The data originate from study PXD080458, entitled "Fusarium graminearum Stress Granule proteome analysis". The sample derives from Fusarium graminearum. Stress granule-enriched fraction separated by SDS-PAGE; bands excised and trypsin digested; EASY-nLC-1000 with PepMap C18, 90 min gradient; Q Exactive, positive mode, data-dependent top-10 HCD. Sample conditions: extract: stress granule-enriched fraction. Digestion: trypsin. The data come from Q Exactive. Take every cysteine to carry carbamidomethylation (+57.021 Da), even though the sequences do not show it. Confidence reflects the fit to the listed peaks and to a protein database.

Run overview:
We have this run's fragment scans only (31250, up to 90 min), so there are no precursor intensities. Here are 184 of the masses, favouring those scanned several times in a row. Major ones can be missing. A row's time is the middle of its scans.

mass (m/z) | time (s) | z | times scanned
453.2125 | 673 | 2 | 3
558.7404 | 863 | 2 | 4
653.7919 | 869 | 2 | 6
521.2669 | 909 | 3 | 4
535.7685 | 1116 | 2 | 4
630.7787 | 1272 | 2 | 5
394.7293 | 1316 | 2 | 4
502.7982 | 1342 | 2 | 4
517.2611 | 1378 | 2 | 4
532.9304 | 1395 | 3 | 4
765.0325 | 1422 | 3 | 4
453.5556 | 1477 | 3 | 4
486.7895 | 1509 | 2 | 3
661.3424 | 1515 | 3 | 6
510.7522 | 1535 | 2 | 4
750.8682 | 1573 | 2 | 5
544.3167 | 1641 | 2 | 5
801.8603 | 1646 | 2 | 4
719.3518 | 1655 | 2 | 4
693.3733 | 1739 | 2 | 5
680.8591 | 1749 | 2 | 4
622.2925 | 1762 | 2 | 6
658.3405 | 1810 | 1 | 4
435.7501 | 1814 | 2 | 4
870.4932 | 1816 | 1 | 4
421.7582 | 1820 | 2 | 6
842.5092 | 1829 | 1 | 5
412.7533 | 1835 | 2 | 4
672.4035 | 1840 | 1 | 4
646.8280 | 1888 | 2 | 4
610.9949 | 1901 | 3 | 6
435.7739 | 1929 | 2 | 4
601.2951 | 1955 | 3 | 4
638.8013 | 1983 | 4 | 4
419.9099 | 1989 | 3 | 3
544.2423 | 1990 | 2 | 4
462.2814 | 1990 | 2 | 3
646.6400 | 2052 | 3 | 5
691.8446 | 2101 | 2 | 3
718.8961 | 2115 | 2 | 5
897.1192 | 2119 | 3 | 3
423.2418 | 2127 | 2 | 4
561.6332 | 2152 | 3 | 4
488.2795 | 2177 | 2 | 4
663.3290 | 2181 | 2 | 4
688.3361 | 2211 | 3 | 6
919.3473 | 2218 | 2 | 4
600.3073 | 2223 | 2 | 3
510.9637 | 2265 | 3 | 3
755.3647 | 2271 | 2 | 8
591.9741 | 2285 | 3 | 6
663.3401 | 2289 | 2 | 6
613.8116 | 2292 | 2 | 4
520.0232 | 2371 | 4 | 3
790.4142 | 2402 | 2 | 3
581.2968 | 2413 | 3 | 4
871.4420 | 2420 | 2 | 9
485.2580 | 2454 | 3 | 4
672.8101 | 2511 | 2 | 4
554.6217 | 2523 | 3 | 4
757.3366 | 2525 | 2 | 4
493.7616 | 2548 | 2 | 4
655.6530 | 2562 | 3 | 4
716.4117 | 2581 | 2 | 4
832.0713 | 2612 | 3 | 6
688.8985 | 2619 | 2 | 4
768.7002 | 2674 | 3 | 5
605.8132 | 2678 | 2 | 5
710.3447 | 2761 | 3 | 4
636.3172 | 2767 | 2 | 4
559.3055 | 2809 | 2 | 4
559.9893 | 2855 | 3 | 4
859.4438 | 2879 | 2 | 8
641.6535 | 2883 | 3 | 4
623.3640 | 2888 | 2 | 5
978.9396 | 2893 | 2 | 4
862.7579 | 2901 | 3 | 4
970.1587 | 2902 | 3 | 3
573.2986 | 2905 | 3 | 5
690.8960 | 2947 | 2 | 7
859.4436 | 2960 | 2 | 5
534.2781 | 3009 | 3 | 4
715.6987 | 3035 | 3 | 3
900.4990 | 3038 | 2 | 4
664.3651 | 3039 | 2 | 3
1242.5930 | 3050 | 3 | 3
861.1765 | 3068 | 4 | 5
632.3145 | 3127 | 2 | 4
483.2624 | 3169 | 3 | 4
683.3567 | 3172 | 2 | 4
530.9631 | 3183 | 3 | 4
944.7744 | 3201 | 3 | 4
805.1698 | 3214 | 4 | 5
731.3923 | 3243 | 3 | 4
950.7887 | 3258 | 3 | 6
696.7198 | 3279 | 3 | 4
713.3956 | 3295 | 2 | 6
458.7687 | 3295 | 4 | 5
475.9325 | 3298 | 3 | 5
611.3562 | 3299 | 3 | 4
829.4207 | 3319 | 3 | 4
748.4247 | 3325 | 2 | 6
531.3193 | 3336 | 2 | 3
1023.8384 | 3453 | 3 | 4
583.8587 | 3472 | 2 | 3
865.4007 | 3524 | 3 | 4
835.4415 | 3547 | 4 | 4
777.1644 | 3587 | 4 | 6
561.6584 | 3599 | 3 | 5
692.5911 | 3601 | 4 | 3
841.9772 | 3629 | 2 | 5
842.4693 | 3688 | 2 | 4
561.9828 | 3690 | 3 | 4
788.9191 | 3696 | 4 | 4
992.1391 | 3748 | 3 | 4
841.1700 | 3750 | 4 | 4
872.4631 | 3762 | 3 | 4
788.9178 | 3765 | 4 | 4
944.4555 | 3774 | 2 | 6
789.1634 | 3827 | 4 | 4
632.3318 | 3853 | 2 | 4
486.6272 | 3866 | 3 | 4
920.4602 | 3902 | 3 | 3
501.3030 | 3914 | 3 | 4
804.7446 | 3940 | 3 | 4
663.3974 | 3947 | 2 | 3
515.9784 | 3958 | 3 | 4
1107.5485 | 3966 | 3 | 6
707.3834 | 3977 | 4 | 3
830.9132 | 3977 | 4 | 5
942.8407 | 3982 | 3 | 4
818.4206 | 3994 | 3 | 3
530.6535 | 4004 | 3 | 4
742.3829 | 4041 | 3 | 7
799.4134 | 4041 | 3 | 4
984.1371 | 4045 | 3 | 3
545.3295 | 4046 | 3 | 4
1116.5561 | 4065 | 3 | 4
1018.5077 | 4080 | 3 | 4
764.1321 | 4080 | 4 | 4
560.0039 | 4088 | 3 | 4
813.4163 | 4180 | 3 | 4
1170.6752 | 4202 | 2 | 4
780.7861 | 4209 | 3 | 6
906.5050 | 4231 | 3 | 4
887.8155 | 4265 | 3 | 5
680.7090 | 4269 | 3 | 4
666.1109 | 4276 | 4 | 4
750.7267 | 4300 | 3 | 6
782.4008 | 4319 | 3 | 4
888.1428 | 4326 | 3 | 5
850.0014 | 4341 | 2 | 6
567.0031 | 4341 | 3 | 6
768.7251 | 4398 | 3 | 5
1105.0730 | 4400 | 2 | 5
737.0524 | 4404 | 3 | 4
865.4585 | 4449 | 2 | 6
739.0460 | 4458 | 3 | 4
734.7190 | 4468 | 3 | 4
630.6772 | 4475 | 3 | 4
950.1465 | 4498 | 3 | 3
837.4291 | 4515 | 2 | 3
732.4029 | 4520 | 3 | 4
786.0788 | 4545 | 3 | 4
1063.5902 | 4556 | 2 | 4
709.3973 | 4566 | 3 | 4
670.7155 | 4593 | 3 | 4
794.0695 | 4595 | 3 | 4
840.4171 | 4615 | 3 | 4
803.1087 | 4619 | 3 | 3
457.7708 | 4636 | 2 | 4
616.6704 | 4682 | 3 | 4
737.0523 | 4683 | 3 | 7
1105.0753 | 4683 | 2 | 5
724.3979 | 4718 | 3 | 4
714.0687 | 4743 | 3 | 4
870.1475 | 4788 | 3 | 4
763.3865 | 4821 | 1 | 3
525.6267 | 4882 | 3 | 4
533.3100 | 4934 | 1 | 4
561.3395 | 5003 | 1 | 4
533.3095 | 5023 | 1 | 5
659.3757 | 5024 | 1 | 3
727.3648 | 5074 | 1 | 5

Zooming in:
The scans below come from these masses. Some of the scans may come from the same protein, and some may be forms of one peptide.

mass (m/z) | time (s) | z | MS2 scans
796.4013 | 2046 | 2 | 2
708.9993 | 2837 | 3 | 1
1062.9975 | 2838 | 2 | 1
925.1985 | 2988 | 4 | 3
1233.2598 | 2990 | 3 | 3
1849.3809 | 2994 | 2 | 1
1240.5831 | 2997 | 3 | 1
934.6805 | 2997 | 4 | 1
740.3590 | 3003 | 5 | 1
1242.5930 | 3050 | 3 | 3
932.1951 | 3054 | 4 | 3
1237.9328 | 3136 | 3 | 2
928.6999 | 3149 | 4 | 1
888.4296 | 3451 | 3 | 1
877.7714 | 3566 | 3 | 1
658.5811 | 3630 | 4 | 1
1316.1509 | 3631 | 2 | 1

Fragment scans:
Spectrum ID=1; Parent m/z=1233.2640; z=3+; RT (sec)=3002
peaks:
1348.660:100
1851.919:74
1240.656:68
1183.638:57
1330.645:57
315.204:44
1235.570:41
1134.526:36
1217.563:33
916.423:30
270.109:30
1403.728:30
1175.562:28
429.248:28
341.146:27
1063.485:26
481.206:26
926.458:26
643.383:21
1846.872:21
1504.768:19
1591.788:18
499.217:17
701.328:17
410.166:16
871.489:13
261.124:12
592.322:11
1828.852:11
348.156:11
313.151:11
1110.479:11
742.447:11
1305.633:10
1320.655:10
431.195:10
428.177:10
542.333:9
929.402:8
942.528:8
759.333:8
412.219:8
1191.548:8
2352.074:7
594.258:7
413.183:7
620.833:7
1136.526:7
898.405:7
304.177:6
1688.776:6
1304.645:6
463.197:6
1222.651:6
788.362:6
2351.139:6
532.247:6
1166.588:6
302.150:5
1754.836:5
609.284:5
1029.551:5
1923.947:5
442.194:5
Interpretation: HIASYESQFATLPGDASAPYSTYGPGSAEVTLNPAK
How sure: high, 99%
Protein: Elongation factor 1-beta (FUG_LOCUS257877, A0A2H3FTD3, Gibberella zeae)
Assignments:
y3 315.204
y4 429.248
y5 542.333
y6 643.383
y7 742.447
y8 871.489
y9 942.528
y10 1029.551
y12 1183.638
y12^2 592.322
y13 1240.656
y13^2 620.833
y14 1403.728
y15 1504.768
y16 1591.788
y18 1851.919
y18^2 926.458
y24^2 1175.562
b6 701.328
b7 788.362
b8 916.423
b9 1063.485
b9^2 532.247
b10 1134.526
b11 1235.570
b12 1348.660
b16 1688.776
b18 1846.872
y4-NH3 412.219
y13-H2O 1222.651
b3-H2O 304.177
b8-H2O 898.405
b11-H2O 1217.563
b11-H2O^2 609.284
b12-H2O 1330.645
b18-H2O 1828.852
a12 1320.655
PY internal 261.124
PGD internal 270.109
PGSA internal 313.151
PGDA internal 341.146
PYS internal 348.156
PGDAS internal 428.177
PGSAE internal 442.194
PGDASA internal 499.217

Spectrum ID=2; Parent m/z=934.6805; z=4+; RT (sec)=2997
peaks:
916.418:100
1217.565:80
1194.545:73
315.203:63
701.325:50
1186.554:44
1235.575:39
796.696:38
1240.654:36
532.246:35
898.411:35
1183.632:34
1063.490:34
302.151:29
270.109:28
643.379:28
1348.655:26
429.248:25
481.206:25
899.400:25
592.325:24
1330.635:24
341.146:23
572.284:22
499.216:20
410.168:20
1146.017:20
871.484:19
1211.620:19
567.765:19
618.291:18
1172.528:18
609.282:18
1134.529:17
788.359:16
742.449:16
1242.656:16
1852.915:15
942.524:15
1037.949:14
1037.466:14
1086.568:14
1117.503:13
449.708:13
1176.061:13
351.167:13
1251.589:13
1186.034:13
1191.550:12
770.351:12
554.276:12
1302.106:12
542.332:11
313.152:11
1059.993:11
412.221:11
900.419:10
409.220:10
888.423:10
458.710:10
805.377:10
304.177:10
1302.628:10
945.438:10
Interpretation: none found

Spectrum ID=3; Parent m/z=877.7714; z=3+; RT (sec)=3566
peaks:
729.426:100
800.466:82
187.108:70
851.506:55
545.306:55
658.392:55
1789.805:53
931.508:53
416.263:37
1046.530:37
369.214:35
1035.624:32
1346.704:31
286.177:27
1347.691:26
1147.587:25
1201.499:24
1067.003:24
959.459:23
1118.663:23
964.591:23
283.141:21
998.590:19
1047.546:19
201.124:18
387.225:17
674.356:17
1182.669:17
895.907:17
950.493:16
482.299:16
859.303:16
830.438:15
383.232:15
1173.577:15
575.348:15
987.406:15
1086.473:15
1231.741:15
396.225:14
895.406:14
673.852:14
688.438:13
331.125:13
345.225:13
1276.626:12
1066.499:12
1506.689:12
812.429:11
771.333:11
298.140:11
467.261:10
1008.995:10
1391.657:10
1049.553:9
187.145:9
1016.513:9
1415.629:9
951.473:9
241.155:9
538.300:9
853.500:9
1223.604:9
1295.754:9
Interpretation: SVVTLDVKPWDDETDMAALEAAVR
How sure: high, 99%
Protein: Elongation factor 1-beta (FUG_LOCUS257877, A0A2H3FTD3, Gibberella zeae)
Assignments:
y3 345.225
y4 416.263
y5 545.306
y6 658.392
y7 729.426
y8 800.466
y9 931.508
y10 1046.530
y11 1147.587
y12 1276.626
y13 1391.657
y14 1506.689
y16 1789.805
y16^2 895.406
y17^2 959.459
y18^2 1008.995
y19^2 1066.499
y21^2 1173.577
b2 187.108
b3 286.177
b4 387.225
b4-H2O 369.214
b5-H2O 482.299
VT internal 201.124
y16^2 isotope 895.907
y19^2 isotope 1067.003

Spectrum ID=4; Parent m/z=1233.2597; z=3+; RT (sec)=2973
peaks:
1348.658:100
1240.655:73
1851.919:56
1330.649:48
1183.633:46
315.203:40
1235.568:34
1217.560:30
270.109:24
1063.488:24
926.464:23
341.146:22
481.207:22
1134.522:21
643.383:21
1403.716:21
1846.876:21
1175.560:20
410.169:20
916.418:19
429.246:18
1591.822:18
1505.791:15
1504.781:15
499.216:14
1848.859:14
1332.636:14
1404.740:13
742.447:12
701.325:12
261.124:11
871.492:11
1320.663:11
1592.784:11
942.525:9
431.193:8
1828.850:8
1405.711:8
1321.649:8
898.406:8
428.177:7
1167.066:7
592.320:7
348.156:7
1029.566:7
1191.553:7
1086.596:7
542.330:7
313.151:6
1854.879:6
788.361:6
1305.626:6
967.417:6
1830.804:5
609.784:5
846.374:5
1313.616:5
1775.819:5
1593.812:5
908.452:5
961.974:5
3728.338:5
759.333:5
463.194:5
Same precursor as scan 1 and at about the same time. Shared peaks include that scan's y12^2, y13, y14, y15, y16, y18, y18^2 and y24^2.
Interpretation: HIASYESQFATLPGDASAPYSTYGPGSAEVTLNPAK
How sure: high, 99%
Protein: Elongation factor 1-beta (FUG_LOCUS257877, A0A2H3FTD3, Gibberella zeae)
Assignments:
y3 315.203
y4 429.246
y5 542.330
y6 643.383
y7 742.447
y8 871.492
y9 942.525
y10 1029.566
y11 1086.596
y12 1183.633
y12^2 592.320
y13 1240.655
y14 1403.716
y15 1504.781
y16 1591.822
y18 1851.919
y18^2 926.464
y19^2 961.974
y24^2 1175.560
b6 701.325
b7 788.361
b8 916.418
b9 1063.488
b10 1134.522
b11 1235.568
b12 1348.658
b17 1775.819
b18 1846.876
y24-NH3^2 1167.066
b8-H2O 898.406
b11-H2O 1217.560
b11-NH3^2 609.784
b12-H2O 1330.649
b18-H2O 1828.850
a12 1320.663
PY internal 261.124
PGD internal 270.109
PGSA internal 313.151
PGDA internal 341.146
PYS internal 348.156
PGDAS internal 428.177
PGDASA internal 499.216
y15 isotope 1505.791

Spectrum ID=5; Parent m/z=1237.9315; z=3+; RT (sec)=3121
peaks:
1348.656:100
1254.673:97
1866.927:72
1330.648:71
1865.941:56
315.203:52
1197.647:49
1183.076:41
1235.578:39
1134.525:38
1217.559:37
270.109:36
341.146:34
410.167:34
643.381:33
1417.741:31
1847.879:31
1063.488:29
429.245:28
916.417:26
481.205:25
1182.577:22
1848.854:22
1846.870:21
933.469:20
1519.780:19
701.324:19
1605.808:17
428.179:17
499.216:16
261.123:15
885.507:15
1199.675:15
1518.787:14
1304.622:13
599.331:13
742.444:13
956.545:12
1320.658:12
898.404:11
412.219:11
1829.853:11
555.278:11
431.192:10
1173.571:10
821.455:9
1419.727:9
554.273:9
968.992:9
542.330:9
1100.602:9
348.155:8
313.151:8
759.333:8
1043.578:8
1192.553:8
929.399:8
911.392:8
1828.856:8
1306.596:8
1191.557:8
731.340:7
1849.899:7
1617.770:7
Against scan 1, this peptide measures about 14.00 Da heavier. Shared peaks include that scan's b11, b12, b18, y3, y4, y5, y6 and y7. Moved by the same mass, divided by the ion's charge: that scan's y8 to 885.507, y9 to 956.545, y12 to 1197.647, y12^2 to 599.331, y13 to 1254.673.
Interpretation: HIASYESQFATLPGDASAPYSTYGPGSAE[+14.0157]VTLNPAK
How sure: fairly high, 90%
Protein: Elongation factor 1-beta (FUG_LOCUS257877, A0A2H3FTD3, Gibberella zeae)
Assignments:
y3 315.203
y4 429.245
y5 542.330
y6 643.381
y7 742.444
y8 885.507
y9 956.545
y10 1043.578
y11 1100.602
y12 1197.647
y12^2 599.331
y13 1254.673
y14 1417.741
y15 1518.787
y16 1605.808
y18 1865.941
y18^2 933.469
y19^2 968.992
y24^2 1182.577
b6 701.324
b8 916.417
b9 1063.488
b10 1134.525
b11 1235.578
b12 1348.656
b15 1617.770
b18 1846.870
b25^2 1306.596
y4-NH3 412.219
y24-H2O^2 1173.571
b5-H2O 554.273
b8-H2O 898.404
b11-H2O 1217.559
b12-H2O 1330.648
b18-H2O 1828.856
b18-NH3 1829.853
a12 1320.658
PY internal 261.123
PGD internal 270.109
PGSA internal 313.151
PGDA internal 341.146
PYS internal 348.155
PGDAS internal 428.179
PGDASA internal 499.216
PGSAE[+14.0157]V internal 555.278
y24^2 isotope 1183.076
y15 isotope 1519.780
b18 isotope 1847.879

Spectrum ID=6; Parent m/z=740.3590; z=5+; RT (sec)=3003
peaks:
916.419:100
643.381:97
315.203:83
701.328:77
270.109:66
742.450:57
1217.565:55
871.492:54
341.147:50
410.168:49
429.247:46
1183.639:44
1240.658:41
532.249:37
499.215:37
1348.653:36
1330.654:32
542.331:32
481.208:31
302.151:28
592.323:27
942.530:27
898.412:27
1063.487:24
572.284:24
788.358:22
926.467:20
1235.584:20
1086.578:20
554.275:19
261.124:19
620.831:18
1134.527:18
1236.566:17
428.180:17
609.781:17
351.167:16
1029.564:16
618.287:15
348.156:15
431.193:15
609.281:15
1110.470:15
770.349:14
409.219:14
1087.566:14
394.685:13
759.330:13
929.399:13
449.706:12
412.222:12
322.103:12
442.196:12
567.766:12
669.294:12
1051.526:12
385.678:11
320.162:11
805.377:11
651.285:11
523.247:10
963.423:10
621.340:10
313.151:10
The same neutral mass as scan 4, in a different charge state. The peaks in common include scan 4's y8, y9, y10, y11, y12, y12^2, y13 and y18^2.
Interpretation: HIASYESQFATLPGDASAPYSTYGPGSAEVTLNPAK
How sure: high, 99%
Protein: Elongation factor 1-beta (FUG_LOCUS257877, A0A2H3FTD3, Gibberella zeae)
Assignments:
y3 315.203
y4 429.247
y5 542.331
y6 643.381
y7 742.450
y8 871.492
y9 942.530
y10 1029.564
y11 1086.578
y12 1183.639
y12^2 592.323
y13 1240.658
y13^2 620.831
y18^2 926.467
b4 409.219
b5 572.284
b6 701.328
b6^2 351.167
b7 788.358
b7^2 394.685
b8 916.419
b9 1063.487
b9^2 532.249
b10 1134.527
b10^2 567.766
b11 1235.584
b11^2 618.287
b12 1348.653
y4-NH3 412.222
b5-H2O 554.275
b7-H2O 770.349
b7-H2O^2 385.678
b8-H2O 898.412
b8-H2O^2 449.706
b9-H2O^2 523.247
b11-H2O 1217.565
b11-H2O^2 609.281
b11-NH3^2 609.781
b12-H2O 1330.654
PY internal 261.124
PGD internal 270.109
FAT-H2O internal 302.151
PGSA internal 313.151
FAT internal 320.162
PGDA internal 341.147
PYS internal 348.156
PGDAS internal 428.180
PGSAE internal 442.196
PGDASA internal 499.215
PYSTYG internal 669.294

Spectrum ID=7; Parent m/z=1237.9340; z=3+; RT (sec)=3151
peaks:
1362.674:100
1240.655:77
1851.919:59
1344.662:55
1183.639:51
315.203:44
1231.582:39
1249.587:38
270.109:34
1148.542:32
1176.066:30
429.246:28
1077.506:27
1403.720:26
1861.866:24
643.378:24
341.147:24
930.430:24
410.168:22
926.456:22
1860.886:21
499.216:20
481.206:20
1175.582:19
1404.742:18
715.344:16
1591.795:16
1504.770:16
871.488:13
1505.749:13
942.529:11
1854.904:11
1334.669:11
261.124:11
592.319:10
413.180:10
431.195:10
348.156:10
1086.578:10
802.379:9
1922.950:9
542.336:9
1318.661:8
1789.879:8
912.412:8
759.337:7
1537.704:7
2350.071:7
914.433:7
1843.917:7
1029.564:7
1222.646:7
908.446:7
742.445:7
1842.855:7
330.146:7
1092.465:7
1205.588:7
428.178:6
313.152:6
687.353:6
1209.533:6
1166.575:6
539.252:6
Same precursor as scan 5. A modification may sit on another residue here, which would move the fragments between the two sites. Shared peaks include scan 5's y3, y4, y5, y6 and y7.
Interpretation: HIASYE[+14.0157]SQFATLPGDASAPYSTYGPGSAEVTLNPAK
How sure: medium, 80%
Protein: Elongation factor 1-beta (FUG_LOCUS257877, A0A2H3FTD3, Gibberella zeae), if the peptide is right
Assignments:
y3 315.203
y4 429.246
y5 542.336
y6 643.378
y7 742.445
y8 871.488
y9 942.529
y10 1029.564
y11 1086.578
y12 1183.639
y12^2 592.319
y13 1240.655
y14 1403.720
y15 1504.770
y16 1591.795
y18 1851.919
y18^2 926.456
y19 1922.950
y24^2 1175.582
b6 715.344
b7 802.379
b8 930.430
b9 1077.506
b9^2 539.252
b10 1148.542
b11 1249.587
b12 1362.674
b18 1860.886
y13-H2O 1222.646
y24-H2O^2 1166.575
b8-H2O 912.412
b11-H2O 1231.582
b12-H2O 1344.662
b18-H2O 1842.855
a12 1334.669
PY internal 261.124
PGD internal 270.109
PGSA internal 313.152
PYS-H2O internal 330.146
PGDA internal 341.147
PYS internal 348.156
PGDAS internal 428.178
PGDASA internal 499.216

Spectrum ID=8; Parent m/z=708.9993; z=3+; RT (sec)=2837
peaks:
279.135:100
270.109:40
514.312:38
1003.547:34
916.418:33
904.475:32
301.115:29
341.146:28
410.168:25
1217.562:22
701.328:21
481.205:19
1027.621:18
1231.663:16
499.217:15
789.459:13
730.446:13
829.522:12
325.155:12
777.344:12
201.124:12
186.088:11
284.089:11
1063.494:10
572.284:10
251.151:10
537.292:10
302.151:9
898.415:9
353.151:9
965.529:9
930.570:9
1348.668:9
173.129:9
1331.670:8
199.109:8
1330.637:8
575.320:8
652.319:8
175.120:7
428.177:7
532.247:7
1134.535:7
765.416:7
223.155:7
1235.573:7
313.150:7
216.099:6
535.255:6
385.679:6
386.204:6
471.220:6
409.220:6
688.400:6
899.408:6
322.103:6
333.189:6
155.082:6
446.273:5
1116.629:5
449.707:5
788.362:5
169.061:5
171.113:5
Against scan 4, the neutral mass is about 1572.78 Da lighter. Shared peaks include scan 4's b6, b7, b8, b9, b10, b11 and b12. Shifted by that mass: that scan's y18 to 279.135 (y2 here).
Interpretation: HIASYESQFATLPGDASAPY
How sure: high, 99%
Protein: Elongation factor 1-beta (FUG_LOCUS257877, A0A2H3FTD3, Gibberella zeae)
Assignments:
y2 279.135
y8 777.344
b2 251.151
b4 409.220
b5 572.284
b6 701.328
b7 788.362
b8 916.418
b9 1063.494
b9^2 532.247
b10 1134.535
b11 1235.573
b12 1348.668
b7-H2O^2 385.679
b8-H2O 898.415
b8-H2O^2 449.707
b11-H2O 1217.562
b12-H2O 1330.637
a2 223.155
PGD internal 270.109
PGDA internal 341.146
PGDAS internal 428.177
PGDASA internal 499.217

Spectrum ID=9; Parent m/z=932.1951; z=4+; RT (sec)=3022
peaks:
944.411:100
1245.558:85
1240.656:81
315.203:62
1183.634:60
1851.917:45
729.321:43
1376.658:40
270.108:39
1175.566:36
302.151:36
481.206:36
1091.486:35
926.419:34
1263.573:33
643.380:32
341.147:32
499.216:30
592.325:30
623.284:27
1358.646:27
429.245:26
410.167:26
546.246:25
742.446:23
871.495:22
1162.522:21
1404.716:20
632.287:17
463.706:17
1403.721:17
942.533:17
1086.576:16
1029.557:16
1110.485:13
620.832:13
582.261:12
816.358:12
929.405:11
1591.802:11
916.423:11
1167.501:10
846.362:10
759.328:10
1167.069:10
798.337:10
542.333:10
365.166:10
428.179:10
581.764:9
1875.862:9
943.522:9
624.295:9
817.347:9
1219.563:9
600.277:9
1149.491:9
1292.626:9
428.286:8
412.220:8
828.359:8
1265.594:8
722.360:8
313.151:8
Compared with scan 1, this peptide measures about 27.98 Da heavier. Shared peaks include scan 1's y12, y12^2, y13, y13^2, y14, y16, y18 and y24^2. Shifted by that mass, divided by the ion's charge: that scan's b6 to 729.321, b7 to 816.358, b8 to 944.411, b9 to 1091.486, b9^2 to 546.246.
Interpretation: HIAS[+27.9949]YESQFATLPGDASAPYSTYGPGSAEVTLNPAK
How sure: fairly high, 85%
Protein: Elongation factor 1-beta (FUG_LOCUS257877, A0A2H3FTD3, Gibberella zeae)
Assignments:
y3 315.203
y4 429.245
y5 542.333
y6 643.380
y7 742.446
y8 871.495
y9 942.533
y10 1029.557
y11 1086.576
y12 1183.634
y12^2 592.325
y13 1240.656
y13^2 620.832
y14 1403.721
y16 1591.802
y18 1851.917
y24^2 1175.566
b5 600.277
b6 729.321
b6^2 365.166
b7 816.358
b8 944.411
b9 1091.486
b9^2 546.246
b10 1162.522
b10^2 581.764
b11 1263.573
b11^2 632.287
b12 1376.658
y4-NH3 412.220
y24-NH3^2 1167.069
b5-H2O 582.261
b7-H2O 798.337
b8-H2O^2 463.706
b11-H2O 1245.558
b11-H2O^2 623.284
b12-H2O 1358.646
a8 916.423
PGD internal 270.108
PGSA internal 313.151
PGDA internal 341.147
PGDAS internal 428.179
PGDASA internal 499.216
y14 isotope 1404.716

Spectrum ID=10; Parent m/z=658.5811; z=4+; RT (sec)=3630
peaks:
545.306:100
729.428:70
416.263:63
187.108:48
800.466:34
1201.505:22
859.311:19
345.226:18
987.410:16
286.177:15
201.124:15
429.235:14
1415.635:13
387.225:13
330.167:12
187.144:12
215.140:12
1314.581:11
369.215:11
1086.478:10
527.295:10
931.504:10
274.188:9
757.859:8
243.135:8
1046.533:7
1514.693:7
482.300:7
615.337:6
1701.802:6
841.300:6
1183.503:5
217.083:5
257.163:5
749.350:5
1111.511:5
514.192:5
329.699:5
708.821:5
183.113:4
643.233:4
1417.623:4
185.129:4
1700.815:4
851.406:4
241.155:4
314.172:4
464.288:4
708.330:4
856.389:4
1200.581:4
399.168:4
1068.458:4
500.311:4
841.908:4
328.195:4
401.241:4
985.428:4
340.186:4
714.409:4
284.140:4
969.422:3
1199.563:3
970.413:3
The same neutral mass as scan 3, at another charge. Recurring here: scan 3's b4, y3, y4, y5, y7, y8, y9 and y10.
Interpretation: SVVTLDVKPWDDETDMAALEAAVR
How sure: high, 99%
Protein: Elongation factor 1-beta (FUG_LOCUS257877, A0A2H3FTD3, Gibberella zeae)
Assignments:
y2 274.188
y3 345.226
y4 416.263
y5 545.306
y6^2 329.699
y7 729.428
y8 800.466
y9 931.504
y10 1046.533
b2 187.108
b3 286.177
b4 387.225
b5 500.311
b6 615.337
b7 714.409
b15 1700.815
y2-NH3 257.163
y3-NH3 328.195
y5-H2O 527.295
b4-H2O 369.215
b5-H2O 482.300
b15-H2O^2 841.908
VT-H2O internal 183.113
AL internal 185.129
TL-CO internal 187.144
VT internal 201.124
TL internal 215.140
TD internal 217.083
LE internal 243.135
PW internal 284.140
ALE internal 314.172
TLD internal 330.167
PWD internal 399.168
VTLD internal 429.235
PWDD internal 514.192

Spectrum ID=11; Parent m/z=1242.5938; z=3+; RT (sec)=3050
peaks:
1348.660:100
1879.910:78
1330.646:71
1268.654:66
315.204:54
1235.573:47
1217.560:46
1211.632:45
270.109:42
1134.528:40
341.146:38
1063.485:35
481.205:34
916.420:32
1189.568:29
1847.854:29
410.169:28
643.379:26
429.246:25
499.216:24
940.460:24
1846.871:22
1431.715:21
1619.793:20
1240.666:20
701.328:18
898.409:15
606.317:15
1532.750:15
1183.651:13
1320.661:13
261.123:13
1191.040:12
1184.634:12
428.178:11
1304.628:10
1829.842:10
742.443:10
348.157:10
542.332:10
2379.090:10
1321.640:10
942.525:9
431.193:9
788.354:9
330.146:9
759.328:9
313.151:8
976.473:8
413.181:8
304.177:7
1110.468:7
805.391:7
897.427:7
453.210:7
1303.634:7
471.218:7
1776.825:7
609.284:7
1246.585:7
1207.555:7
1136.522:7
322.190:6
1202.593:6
Same neutral mass as scan 9, at another charge and at about the same time. A modification may sit on another residue here, which would move the fragments between the two sites. Recurring here: that scan's y3, y4, y5, y6, y7 and y9.
Interpretation: HIASYESQFATLPGDASAPYSTYGPGS[+27.9949]AEVTLNPAK
How sure: fairly high, 85%
Protein: Elongation factor 1-beta (FUG_LOCUS257877, A0A2H3FTD3, Gibberella zeae)
Assignments:
y3 315.204
y4 429.246
y5 542.332
y6 643.379
y7 742.443
y9 942.525
y12 1211.632
y12^2 606.317
y13 1268.654
y14 1431.715
y15 1532.750
y16 1619.793
y18 1879.910
y18^2 940.460
y24^2 1189.568
b3 322.190
b6 701.328
b7 788.354
b8 916.420
b9 1063.485
b10 1134.528
b11 1235.573
b12 1348.660
b18 1846.871
b3-H2O 304.177
b8-H2O 898.409
b11-H2O 1217.560
b11-H2O^2 609.284
b12-H2O 1330.646
b18-NH3 1829.842
a12 1320.661
PY internal 261.123
PGD internal 270.109
PYS-H2O internal 330.146
PGDA internal 341.146
PYS internal 348.157
PGDAS internal 428.178
PGDASA internal 499.216

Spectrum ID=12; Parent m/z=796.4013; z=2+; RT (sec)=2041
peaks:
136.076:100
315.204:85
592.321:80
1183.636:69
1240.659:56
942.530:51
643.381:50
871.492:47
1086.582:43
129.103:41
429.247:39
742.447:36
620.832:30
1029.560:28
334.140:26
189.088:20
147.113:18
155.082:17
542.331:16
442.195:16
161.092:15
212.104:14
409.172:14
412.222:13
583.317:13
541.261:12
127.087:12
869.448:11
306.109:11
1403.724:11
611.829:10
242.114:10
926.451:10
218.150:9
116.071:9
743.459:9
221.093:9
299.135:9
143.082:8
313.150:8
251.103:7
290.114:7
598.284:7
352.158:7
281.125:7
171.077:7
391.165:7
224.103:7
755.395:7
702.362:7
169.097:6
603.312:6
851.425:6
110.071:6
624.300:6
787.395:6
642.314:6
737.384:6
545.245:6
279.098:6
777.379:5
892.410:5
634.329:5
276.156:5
Against scan 4, this peptide measures about 2105.97 Da lighter. The peaks in common include that scan's y8, y9, y10, y11, y12, y12^2, y13 and y14.
Interpretation: STYGPGSAEVTLNPAK
How sure: high, 99%
Protein: Elongation factor 1-beta (FUG_LOCUS257877, A0A2H3FTD3, Gibberella zeae)
Assignments:
y1 147.113
y2 218.150
y3 315.204
y4 429.247
y5 542.331
y6 643.381
y7 742.447
y8 871.492
y9 942.530
y10 1029.560
y11 1086.582
y12 1183.636
y12^2 592.321
y13 1240.659
y13^2 620.832
y14 1403.724
y14^2 702.362
b2 189.088
b4 409.172
y1-H2O 129.103
y4-NH3 412.222
y12-H2O^2 583.317
y13-H2O^2 611.829
b2-H2O 171.077
b3-H2O 334.140
b4-H2O 391.165
a2 161.092
precursor-H2O^2 787.395
GP-CO internal 127.087
GP internal 155.082
PA internal 169.097
NP internal 212.104
YG internal 221.093
PGS-H2O internal 224.103
PGS internal 242.114
GPGS internal 299.135
PGSA internal 313.150
PGSAE internal 442.195
PGSAEV internal 541.261
imm. Y 136.076

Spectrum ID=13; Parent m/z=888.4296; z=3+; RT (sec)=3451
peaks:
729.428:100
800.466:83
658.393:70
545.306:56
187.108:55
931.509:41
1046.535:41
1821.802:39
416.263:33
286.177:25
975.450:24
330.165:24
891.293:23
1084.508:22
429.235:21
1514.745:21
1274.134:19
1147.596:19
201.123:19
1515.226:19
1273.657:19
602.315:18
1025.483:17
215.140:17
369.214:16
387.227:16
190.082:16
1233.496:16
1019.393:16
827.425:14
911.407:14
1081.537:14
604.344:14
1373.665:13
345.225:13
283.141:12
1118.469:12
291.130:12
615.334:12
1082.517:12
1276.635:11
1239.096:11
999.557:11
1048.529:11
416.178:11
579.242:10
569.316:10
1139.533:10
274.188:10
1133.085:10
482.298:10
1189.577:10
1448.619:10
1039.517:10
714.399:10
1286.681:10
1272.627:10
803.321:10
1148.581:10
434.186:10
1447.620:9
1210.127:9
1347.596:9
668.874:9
Compared with scan 10, the neutral mass is about 31.97 Da heavier. The peaks in common include scan 10's y2, y3, y4, y5, y7, y8, y9 and y10.
Interpretation: SVVTLDVKPW[+31.9898]DDETDMAALEAAVR
How sure: fairly high, 85%
Protein: Elongation factor 1-beta (FUG_LOCUS257877, A0A2H3FTD3, Gibberella zeae)
Assignments:
y2 274.188
y3 345.225
y4 416.263
y5 545.306
y6 658.393
y7 729.428
y8 800.466
y9 931.509
y10 1046.535
y11 1147.596
y12 1276.635
y16 1821.802
y16^2 911.407
y17^2 975.450
y19^2 1082.517
y21^2 1189.577
y22^2 1239.096
b2 187.108
b3 286.177
b4 387.227
b6 615.334
b7 714.399
b4-H2O 369.214
b5-H2O 482.298
VT internal 201.123
TL internal 215.140
TLD internal 330.165
VTLD internal 429.235

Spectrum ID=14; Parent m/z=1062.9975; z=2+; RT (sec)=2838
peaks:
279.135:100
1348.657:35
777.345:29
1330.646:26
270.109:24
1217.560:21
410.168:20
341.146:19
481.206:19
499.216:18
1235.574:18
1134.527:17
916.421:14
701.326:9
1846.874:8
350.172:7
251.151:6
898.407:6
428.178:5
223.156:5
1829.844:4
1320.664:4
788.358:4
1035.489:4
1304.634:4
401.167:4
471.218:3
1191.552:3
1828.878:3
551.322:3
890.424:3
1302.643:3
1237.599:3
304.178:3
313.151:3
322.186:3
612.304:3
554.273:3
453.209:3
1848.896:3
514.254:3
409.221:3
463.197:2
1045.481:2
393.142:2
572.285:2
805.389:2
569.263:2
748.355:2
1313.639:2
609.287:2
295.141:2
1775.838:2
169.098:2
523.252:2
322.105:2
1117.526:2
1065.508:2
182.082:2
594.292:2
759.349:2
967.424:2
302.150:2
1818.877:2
The same neutral mass as scan 8, at another charge and at about the same time. The peaks in common include that scan's b6, b7, b8, b10, b11, b12, y2 and y8.
Interpretation: HIASYESQFATLPGDASAPY
How sure: high, 99%
Protein: Elongation factor 1-beta (FUG_LOCUS257877, A0A2H3FTD3, Gibberella zeae)
Assignments:
y1 182.082
y2 279.135
y3 350.172
y8 777.345
y9 890.424
b2 251.151
b3 322.186
b4 409.221
b5 572.285
b6 701.326
b7 788.358
b8 916.421
b10 1134.527
b11 1235.574
b12 1348.657
b17 1775.838
b18 1846.874
b3-H2O 304.178
b5-H2O 554.273
b8-H2O 898.407
b9-H2O 1045.481
b11-H2O 1217.560
b11-H2O^2 609.287
b12-H2O 1330.646
b18-NH3 1829.844
a2 223.156
a12 1320.664
a18 1818.877
AP internal 169.098
PGD internal 270.109
PGDA internal 341.146
PGDAS internal 428.178
PGDASA internal 499.216

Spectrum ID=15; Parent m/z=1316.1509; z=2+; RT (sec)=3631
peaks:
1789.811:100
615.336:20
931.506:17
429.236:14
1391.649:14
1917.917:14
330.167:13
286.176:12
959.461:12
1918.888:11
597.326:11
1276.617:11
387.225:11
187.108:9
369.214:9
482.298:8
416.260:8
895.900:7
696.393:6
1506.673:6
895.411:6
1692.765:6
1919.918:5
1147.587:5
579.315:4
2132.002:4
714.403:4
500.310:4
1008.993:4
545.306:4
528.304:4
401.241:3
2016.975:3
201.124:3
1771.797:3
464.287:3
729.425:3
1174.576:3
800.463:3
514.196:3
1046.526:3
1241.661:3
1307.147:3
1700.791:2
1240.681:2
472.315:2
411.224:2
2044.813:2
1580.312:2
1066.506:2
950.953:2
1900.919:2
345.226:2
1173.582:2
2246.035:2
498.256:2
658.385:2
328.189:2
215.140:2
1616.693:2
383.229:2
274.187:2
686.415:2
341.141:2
Same neutral mass as scan 3, at another charge. The peaks in common include that scan's y13, y14, y16, y16^2, y17^2, y18^2, y19^2 and y21^2.
Interpretation: SVVTLDVKPWDDETDMAALEAAVR
How sure: high, 99%
Protein: Elongation factor 1-beta (FUG_LOCUS257877, A0A2H3FTD3, Gibberella zeae)
Assignments:
y2 274.187
y3 345.226
y4 416.260
y5 545.306
y6 658.385
y7 729.425
y8 800.463
y9 931.506
y10 1046.526
y11 1147.587
y12 1276.617
y13 1391.649
y14 1506.673
y15 1692.765
y16 1789.811
y16^2 895.411
y17 1917.917
y17^2 959.461
y18 2016.975
y18^2 1008.993
y19 2132.002
y19^2 1066.506
y21^2 1173.582
b2 187.108
b3 286.176
b4 387.225
b5 500.310
b6 615.336
b7 714.403
b11 1240.681
b15 1700.791
y16-H2O 1771.797
y17-NH3^2 950.953
b4-H2O 369.214
b5-H2O 482.298
b6-H2O 597.326
b7-H2O 696.393
a5 472.315
a7 686.415
precursor-H2O^2 1307.147
VT internal 201.124
TL internal 215.140
LDV internal 328.189
TLD internal 330.167
VTLD internal 429.236
PWDD internal 514.196

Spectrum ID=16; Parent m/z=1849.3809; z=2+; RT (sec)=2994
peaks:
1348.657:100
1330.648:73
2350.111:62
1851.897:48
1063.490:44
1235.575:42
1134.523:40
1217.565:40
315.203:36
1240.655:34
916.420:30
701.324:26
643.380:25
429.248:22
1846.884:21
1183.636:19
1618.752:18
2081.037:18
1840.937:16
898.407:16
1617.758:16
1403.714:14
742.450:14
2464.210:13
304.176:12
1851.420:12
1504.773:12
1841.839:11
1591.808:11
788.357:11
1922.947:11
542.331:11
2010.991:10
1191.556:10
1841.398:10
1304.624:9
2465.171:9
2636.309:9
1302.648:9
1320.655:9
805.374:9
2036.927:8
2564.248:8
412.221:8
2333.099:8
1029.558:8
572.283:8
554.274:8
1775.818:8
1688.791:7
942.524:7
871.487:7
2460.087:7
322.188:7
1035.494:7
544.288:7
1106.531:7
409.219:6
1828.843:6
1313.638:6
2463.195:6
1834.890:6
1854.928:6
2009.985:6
Same neutral mass as scan 4, in a different charge state and at about the same time. Recurring here: that scan's y9, y10, y12, y13, y14, y15, y16 and y18.
Interpretation: HIASYESQFATLPGDASAPYSTYGPGSAEVTLNPAK
How sure: high, 99%
Protein: Elongation factor 1-beta (FUG_LOCUS257877, A0A2H3FTD3, Gibberella zeae)
Assignments:
y3 315.203
y4 429.248
y5 542.331
y6 643.380
y7 742.450
y8 871.487
y9 942.524
y10 1029.558
y12 1183.636
y13 1240.655
y14 1403.714
y15 1504.773
y16 1591.808
y18 1851.897
y19 1922.947
y20 2009.985
y21 2081.037
y24 2350.111
y25 2463.195
y26 2564.248
b3 322.188
b4 409.219
b5 572.283
b6 701.324
b7 788.357
b8 916.420
b9 1063.490
b10 1134.523
b11 1235.575
b12 1348.657
b15 1617.758
b16 1688.791
b17 1775.818
b18 1846.884
y4-NH3 412.221
y18-NH3 1834.890
y24-NH3 2333.099
b3-H2O 304.176
b5-H2O 554.274
b8-H2O 898.407
b11-H2O 1217.565
b12-H2O 1330.648
b18-H2O 1828.843
a5 544.288
a9 1035.494
a10 1106.531
a12 1320.655
b15 isotope 1618.752
y20 isotope 2010.991
y25 isotope 2464.210

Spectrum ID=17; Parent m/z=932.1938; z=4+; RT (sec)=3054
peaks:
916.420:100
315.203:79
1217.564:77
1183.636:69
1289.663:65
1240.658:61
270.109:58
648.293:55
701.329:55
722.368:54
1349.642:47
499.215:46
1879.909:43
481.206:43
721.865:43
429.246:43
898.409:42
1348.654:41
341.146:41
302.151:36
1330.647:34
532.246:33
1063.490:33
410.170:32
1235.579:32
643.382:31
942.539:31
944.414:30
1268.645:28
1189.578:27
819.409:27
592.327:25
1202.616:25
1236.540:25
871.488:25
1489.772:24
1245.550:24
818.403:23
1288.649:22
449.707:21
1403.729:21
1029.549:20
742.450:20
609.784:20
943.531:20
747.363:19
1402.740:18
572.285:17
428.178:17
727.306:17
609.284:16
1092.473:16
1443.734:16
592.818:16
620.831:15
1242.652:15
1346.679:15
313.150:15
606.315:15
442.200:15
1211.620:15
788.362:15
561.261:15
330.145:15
Interpretation: no peptide assigned

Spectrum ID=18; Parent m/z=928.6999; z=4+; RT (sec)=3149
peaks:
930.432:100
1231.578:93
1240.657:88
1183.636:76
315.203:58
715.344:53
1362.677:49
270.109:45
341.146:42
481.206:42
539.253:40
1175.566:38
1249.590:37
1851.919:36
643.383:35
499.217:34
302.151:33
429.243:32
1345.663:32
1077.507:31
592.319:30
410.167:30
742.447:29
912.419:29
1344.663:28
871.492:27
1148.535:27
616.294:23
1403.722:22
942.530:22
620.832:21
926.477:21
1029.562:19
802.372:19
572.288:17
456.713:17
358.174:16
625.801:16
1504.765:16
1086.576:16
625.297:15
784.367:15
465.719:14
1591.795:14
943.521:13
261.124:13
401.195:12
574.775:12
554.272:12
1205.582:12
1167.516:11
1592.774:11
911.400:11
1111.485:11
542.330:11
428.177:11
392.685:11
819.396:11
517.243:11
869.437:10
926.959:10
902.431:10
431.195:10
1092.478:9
The same neutral mass as scan 5, at another charge and at about the same time. A modification may sit on another residue here, which would move the fragments between the two sites. Shared peaks include that scan's y3, y4, y5, y6 and y7.
Interpretation: HIASYE[+14.0157]SQFATLPGDASAPYSTYGPGSAEVTLNPAK
How sure: fairly high, 90%
Protein: Elongation factor 1-beta (FUG_LOCUS257877, A0A2H3FTD3, Gibberella zeae)
Assignments:
y3 315.203
y4 429.243
y5 542.330
y6 643.383
y7 742.447
y8 871.492
y9 942.530
y10 1029.562
y11 1086.576
y12 1183.636
y12^2 592.319
y13 1240.657
y13^2 620.832
y14 1403.722
y15 1504.765
y16 1591.795
y18 1851.919
y24^2 1175.566
b5 572.288
b6 715.344
b6^2 358.174
b7 802.372
b8 930.432
b8^2 465.719
b9 1077.507
b9^2 539.253
b10 1148.535
b10^2 574.775
b11 1249.590
b11^2 625.297
b12 1362.677
b5-H2O 554.272
b7-H2O 784.367
b7-H2O^2 392.685
b8-H2O 912.419
b8-H2O^2 456.713
b11-H2O 1231.578
b11-H2O^2 616.294
b12-H2O 1344.663
b12-NH3 1345.663
PY internal 261.124
PGD internal 270.109
PGDA internal 341.146
PGDAS internal 428.177
PGDASA internal 499.217
b11^2 isotope 625.801

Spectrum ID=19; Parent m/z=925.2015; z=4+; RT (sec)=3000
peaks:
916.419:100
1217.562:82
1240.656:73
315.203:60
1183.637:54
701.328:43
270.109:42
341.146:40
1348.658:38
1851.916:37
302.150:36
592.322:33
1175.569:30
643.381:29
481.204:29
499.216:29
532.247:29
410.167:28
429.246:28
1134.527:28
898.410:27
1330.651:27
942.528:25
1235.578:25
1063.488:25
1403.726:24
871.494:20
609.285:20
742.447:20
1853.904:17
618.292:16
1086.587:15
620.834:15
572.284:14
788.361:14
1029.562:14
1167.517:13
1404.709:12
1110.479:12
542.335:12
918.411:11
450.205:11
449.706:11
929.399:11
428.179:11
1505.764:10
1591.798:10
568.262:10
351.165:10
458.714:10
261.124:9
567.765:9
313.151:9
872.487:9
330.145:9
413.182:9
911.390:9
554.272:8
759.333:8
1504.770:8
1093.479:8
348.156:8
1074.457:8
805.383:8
Same neutral mass as scan 1, in a different charge state and at about the same time. The peaks in common include scan 1's y12^2, y13, y13^2, y14, y15, y16, y18 and y24^2.
Interpretation: HIASYESQFATLPGDASAPYSTYGPGSAEVTLNPAK
How sure: high, 99%
Protein: Elongation factor 1-beta (FUG_LOCUS257877, A0A2H3FTD3, Gibberella zeae)
Assignments:
y3 315.203
y4 429.246
y5 542.335
y6 643.381
y7 742.447
y8 871.494
y9 942.528
y10 1029.562
y11 1086.587
y12 1183.637
y12^2 592.322
y13 1240.656
y13^2 620.834
y14 1403.726
y15 1504.770
y16 1591.798
y18 1851.916
y24^2 1175.569
b5 572.284
b6 701.328
b6^2 351.165
b7 788.361
b8 916.419
b8^2 458.714
b9 1063.488
b9^2 532.247
b10 1134.527
b10^2 567.765
b11 1235.578
b11^2 618.292
b12 1348.658
b5-H2O 554.272
b8-H2O 898.410
b8-H2O^2 449.706
b8-NH3^2 450.205
b11-H2O 1217.562
b11-H2O^2 609.285
b12-H2O 1330.651
PY internal 261.124
PGD internal 270.109
PGSA internal 313.151
PYS-H2O internal 330.145
PGDA internal 341.146
PYS internal 348.156
PGDAS internal 428.179
PGDASA internal 499.216
b10^2 isotope 568.262
y15 isotope 1505.764

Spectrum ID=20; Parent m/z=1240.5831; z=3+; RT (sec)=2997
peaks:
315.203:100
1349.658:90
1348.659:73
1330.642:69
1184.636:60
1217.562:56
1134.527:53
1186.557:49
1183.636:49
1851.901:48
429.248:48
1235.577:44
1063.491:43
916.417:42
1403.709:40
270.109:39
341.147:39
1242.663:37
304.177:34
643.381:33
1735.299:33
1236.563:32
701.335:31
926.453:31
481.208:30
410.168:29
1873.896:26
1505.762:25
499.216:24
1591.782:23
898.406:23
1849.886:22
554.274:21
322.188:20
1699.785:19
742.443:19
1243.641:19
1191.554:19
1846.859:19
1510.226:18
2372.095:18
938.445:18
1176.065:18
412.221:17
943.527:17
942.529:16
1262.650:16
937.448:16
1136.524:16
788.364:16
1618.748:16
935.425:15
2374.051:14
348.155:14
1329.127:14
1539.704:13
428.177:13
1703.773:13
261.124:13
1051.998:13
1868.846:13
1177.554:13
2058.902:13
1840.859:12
Relative to scan 19, this peptide measures about 21.95 Da heavier. Recurring here: that scan's y4, y6, y7, y9, y12, y14, y16 and y18. Moved by the same mass, divided by the ion's charge: scan 19's y24^2 to 1186.557.
Interpretation: HIASYESQFATLPGDASAPYSTYGPGSAEVTLNPAK with a sodium ion in place of a proton (+21.982 Da) (unlocalised)
How sure: fairly high, 90%
Protein: Elongation factor 1-beta (FUG_LOCUS257877, A0A2H3FTD3, Gibberella zeae)
Assignments:
y3 315.203
y4 429.248
y6 643.381
y7 742.443
y9 942.529
y12 1183.636
y14 1403.709
y16 1591.782
y18 1851.901
y18^2 926.453
y24 2372.095
y24^2 1186.557
y27^2 1329.127
y30^2 1510.226
y33^2 1699.785
y34^2 1735.299
b3 322.188
b6 701.335
b7 788.364
b8 916.417
b9 1063.491
b10 1134.527
b11 1235.577
b12 1348.659
b18 1868.846
y4-NH3 412.221
y24-H2O^2 1177.554
b3-H2O 304.177
b5-H2O 554.274
b8-H2O 898.406
b11-H2O 1217.562
b12-H2O 1330.642
a18 1840.859
PY internal 261.124
PYS internal 348.155
y9 isotope 943.527
y12 isotope 1184.636
b12 isotope 1349.658

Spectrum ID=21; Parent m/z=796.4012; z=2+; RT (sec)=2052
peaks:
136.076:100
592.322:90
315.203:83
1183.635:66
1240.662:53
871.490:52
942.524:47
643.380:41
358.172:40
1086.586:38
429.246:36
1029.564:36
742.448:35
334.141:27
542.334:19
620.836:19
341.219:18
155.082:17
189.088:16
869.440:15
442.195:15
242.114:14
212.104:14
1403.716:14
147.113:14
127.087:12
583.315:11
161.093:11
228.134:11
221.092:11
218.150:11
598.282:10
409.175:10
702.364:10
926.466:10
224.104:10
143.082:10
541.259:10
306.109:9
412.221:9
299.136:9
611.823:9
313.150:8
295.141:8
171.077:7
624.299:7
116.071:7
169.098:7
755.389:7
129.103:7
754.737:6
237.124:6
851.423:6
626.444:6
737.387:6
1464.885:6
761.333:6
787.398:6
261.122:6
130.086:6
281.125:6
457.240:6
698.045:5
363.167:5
Same precursor as scan 12 and at about the same time. Shared peaks include that scan's y10, y11, y12, y12^2, y13, y13^2, y14 and y14^2.
Interpretation: STYGPGSAEVTLNPAK
How sure: high, 99%
Protein: Elongation factor 1-beta (FUG_LOCUS257877, A0A2H3FTD3, Gibberella zeae)
Assignments:
y1 147.113
y2 218.150
y3 315.203
y4 429.246
y5 542.334
y6 643.380
y7 742.448
y8 871.490
y9 942.524
y10 1029.564
y11 1086.586
y12 1183.635
y12^2 592.322
y13 1240.662
y13^2 620.836
y14 1403.716
y14^2 702.364
b2 189.088
b4 409.175
y1-H2O 129.103
y1-NH3 130.086
y4-NH3 412.221
y12-H2O^2 583.315
y13-H2O^2 611.823
b2-H2O 171.077
b3-H2O 334.141
a2 161.093
precursor-H2O^2 787.398
GP-CO internal 127.087
GP internal 155.082
PA internal 169.098
NP internal 212.104
YG internal 221.092
PGS-H2O internal 224.104
LN internal 228.134
PGS internal 242.114
GPGS internal 299.136
PGSA internal 313.150
PGSAE internal 442.195
PGSAEV internal 541.259
imm. Y 136.076

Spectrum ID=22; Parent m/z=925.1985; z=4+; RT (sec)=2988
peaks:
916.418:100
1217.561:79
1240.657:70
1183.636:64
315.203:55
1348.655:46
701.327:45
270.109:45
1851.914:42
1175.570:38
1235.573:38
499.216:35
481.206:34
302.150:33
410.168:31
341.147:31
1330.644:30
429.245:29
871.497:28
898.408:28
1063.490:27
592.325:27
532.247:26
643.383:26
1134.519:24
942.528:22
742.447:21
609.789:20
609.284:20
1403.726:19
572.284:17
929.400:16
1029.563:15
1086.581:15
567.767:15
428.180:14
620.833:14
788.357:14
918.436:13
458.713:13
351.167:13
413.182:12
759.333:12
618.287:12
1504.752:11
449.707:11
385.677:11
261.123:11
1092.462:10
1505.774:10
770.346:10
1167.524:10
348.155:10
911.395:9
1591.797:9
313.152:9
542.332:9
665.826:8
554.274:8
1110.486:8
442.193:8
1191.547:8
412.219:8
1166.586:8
Same neutral mass as scan 1, in a different charge state and at about the same time. Shared peaks include that scan's y12^2, y13, y13^2, y14, y15, y16, y18 and y24^2.
Interpretation: HIASYESQFATLPGDASAPYSTYGPGSAEVTLNPAK
How sure: high, 99%
Protein: Elongation factor 1-beta (FUG_LOCUS257877, A0A2H3FTD3, Gibberella zeae)
Assignments:
y3 315.203
y4 429.245
y5 542.332
y6 643.383
y7 742.447
y8 871.497
y9 942.528
y10 1029.563
y11 1086.581
y12 1183.636
y12^2 592.325
y13 1240.657
y13^2 620.833
y14 1403.726
y15 1504.752
y16 1591.797
y18 1851.914
y24^2 1175.570
b5 572.284
b6 701.327
b6^2 351.167
b7 788.357
b8 916.418
b8^2 458.713
b9 1063.490
b9^2 532.247
b10 1134.519
b10^2 567.767
b11 1235.573
b11^2 618.287
b12 1348.655
y4-NH3 412.219
b5-H2O 554.274
b7-H2O 770.346
b7-H2O^2 385.677
b8-H2O 898.408
b8-H2O^2 449.707
b11-H2O 1217.561
b11-H2O^2 609.284
b12-H2O 1330.644
b12-H2O^2 665.826
PY internal 261.123
PGD internal 270.109
PGSA internal 313.152
PGDA internal 341.147
PYS internal 348.155
PGDAS internal 428.180
PGSAE internal 442.193
PGDASA internal 499.216
b11-H2O^2 isotope 609.789

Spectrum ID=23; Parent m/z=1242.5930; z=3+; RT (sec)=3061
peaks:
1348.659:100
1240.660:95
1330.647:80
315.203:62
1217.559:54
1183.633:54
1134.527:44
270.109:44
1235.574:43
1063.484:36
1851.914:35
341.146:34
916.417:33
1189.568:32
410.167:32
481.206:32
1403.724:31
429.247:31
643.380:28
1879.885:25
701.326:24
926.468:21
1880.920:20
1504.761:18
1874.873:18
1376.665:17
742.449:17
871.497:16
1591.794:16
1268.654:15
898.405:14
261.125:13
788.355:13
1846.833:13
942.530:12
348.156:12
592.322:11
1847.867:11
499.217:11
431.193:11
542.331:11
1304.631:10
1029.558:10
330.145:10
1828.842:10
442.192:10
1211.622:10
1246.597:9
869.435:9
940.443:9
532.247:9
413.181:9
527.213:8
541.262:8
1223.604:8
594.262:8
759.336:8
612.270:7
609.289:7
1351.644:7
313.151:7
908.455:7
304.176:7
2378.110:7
Interpretation: unknown

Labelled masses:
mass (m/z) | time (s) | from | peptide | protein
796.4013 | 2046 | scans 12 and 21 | STYGPGSAEVTLNPAK | Elongation factor 1-beta (A0A2H3FTD3)
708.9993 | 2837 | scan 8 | HIASYESQFATLPGDASAPY | Elongation factor 1-beta (A0A2H3FTD3)
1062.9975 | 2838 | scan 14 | HIASYESQFATLPGDASAPY | Elongation factor 1-beta (A0A2H3FTD3)
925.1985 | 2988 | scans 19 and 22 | HIASYESQFATLPGDASAPYSTYGPGSAEVTLNPAK | Elongation factor 1-beta (A0A2H3FTD3)
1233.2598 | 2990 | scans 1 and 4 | HIASYESQFATLPGDASAPYSTYGPGSAEVTLNPAK | Elongation factor 1-beta (A0A2H3FTD3)
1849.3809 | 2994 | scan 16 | HIASYESQFATLPGDASAPYSTYGPGSAEVTLNPAK | Elongation factor 1-beta (A0A2H3FTD3)
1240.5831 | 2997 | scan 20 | HIASYESQFATLPGDASAPYSTYGPGSAEVTLNPAK + a sodium ion in place of a proton (+21.982 Da) (site open) | Elongation factor 1-beta (A0A2H3FTD3)
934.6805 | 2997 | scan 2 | unknown | -
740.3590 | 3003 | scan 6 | HIASYESQFATLPGDASAPYSTYGPGSAEVTLNPAK | Elongation factor 1-beta (A0A2H3FTD3)
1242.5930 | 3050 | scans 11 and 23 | HIASYESQFATLPGDASAPYSTYGPGS[+27.9949]AEVTLNPAK | Elongation factor 1-beta (A0A2H3FTD3)
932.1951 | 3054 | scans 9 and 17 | HIAS[+27.9949]YESQFATLPGDASAPYSTYGPGSAEVTLNPAK | Elongation factor 1-beta (A0A2H3FTD3)
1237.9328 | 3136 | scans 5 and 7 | HIASYESQFATLPGDASAPYSTYGPGSAE[+14.0157]VTLNPAK | Elongation factor 1-beta (A0A2H3FTD3)
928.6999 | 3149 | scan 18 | HIASYE[+14.0157]SQFATLPGDASAPYSTYGPGSAEVTLNPAK | Elongation factor 1-beta (A0A2H3FTD3)
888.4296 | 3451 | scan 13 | SVVTLDVKPW[+31.9898]DDETDMAALEAAVR | Elongation factor 1-beta (A0A2H3FTD3)
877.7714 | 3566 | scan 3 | SVVTLDVKPWDDETDMAALEAAVR | Elongation factor 1-beta (A0A2H3FTD3)
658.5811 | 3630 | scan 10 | SVVTLDVKPWDDETDMAALEAAVR | Elongation factor 1-beta (A0A2H3FTD3)
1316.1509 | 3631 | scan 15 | SVVTLDVKPWDDETDMAALEAAVR | Elongation factor 1-beta (A0A2H3FTD3)

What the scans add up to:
- Scans 1, 3, 4, 5, 6, 8, 9, 10, 11, 12, 13, 14, 15, 16, 18, 19, 20, 21 and 22: 4 peptides of Elongation factor 1-beta (FUG_LOCUS257877, A0A2H3FTD3, Gibberella zeae). These scans cover residues 59-94 and 149-172 of its 234 residues. Scan 7 may belong here too.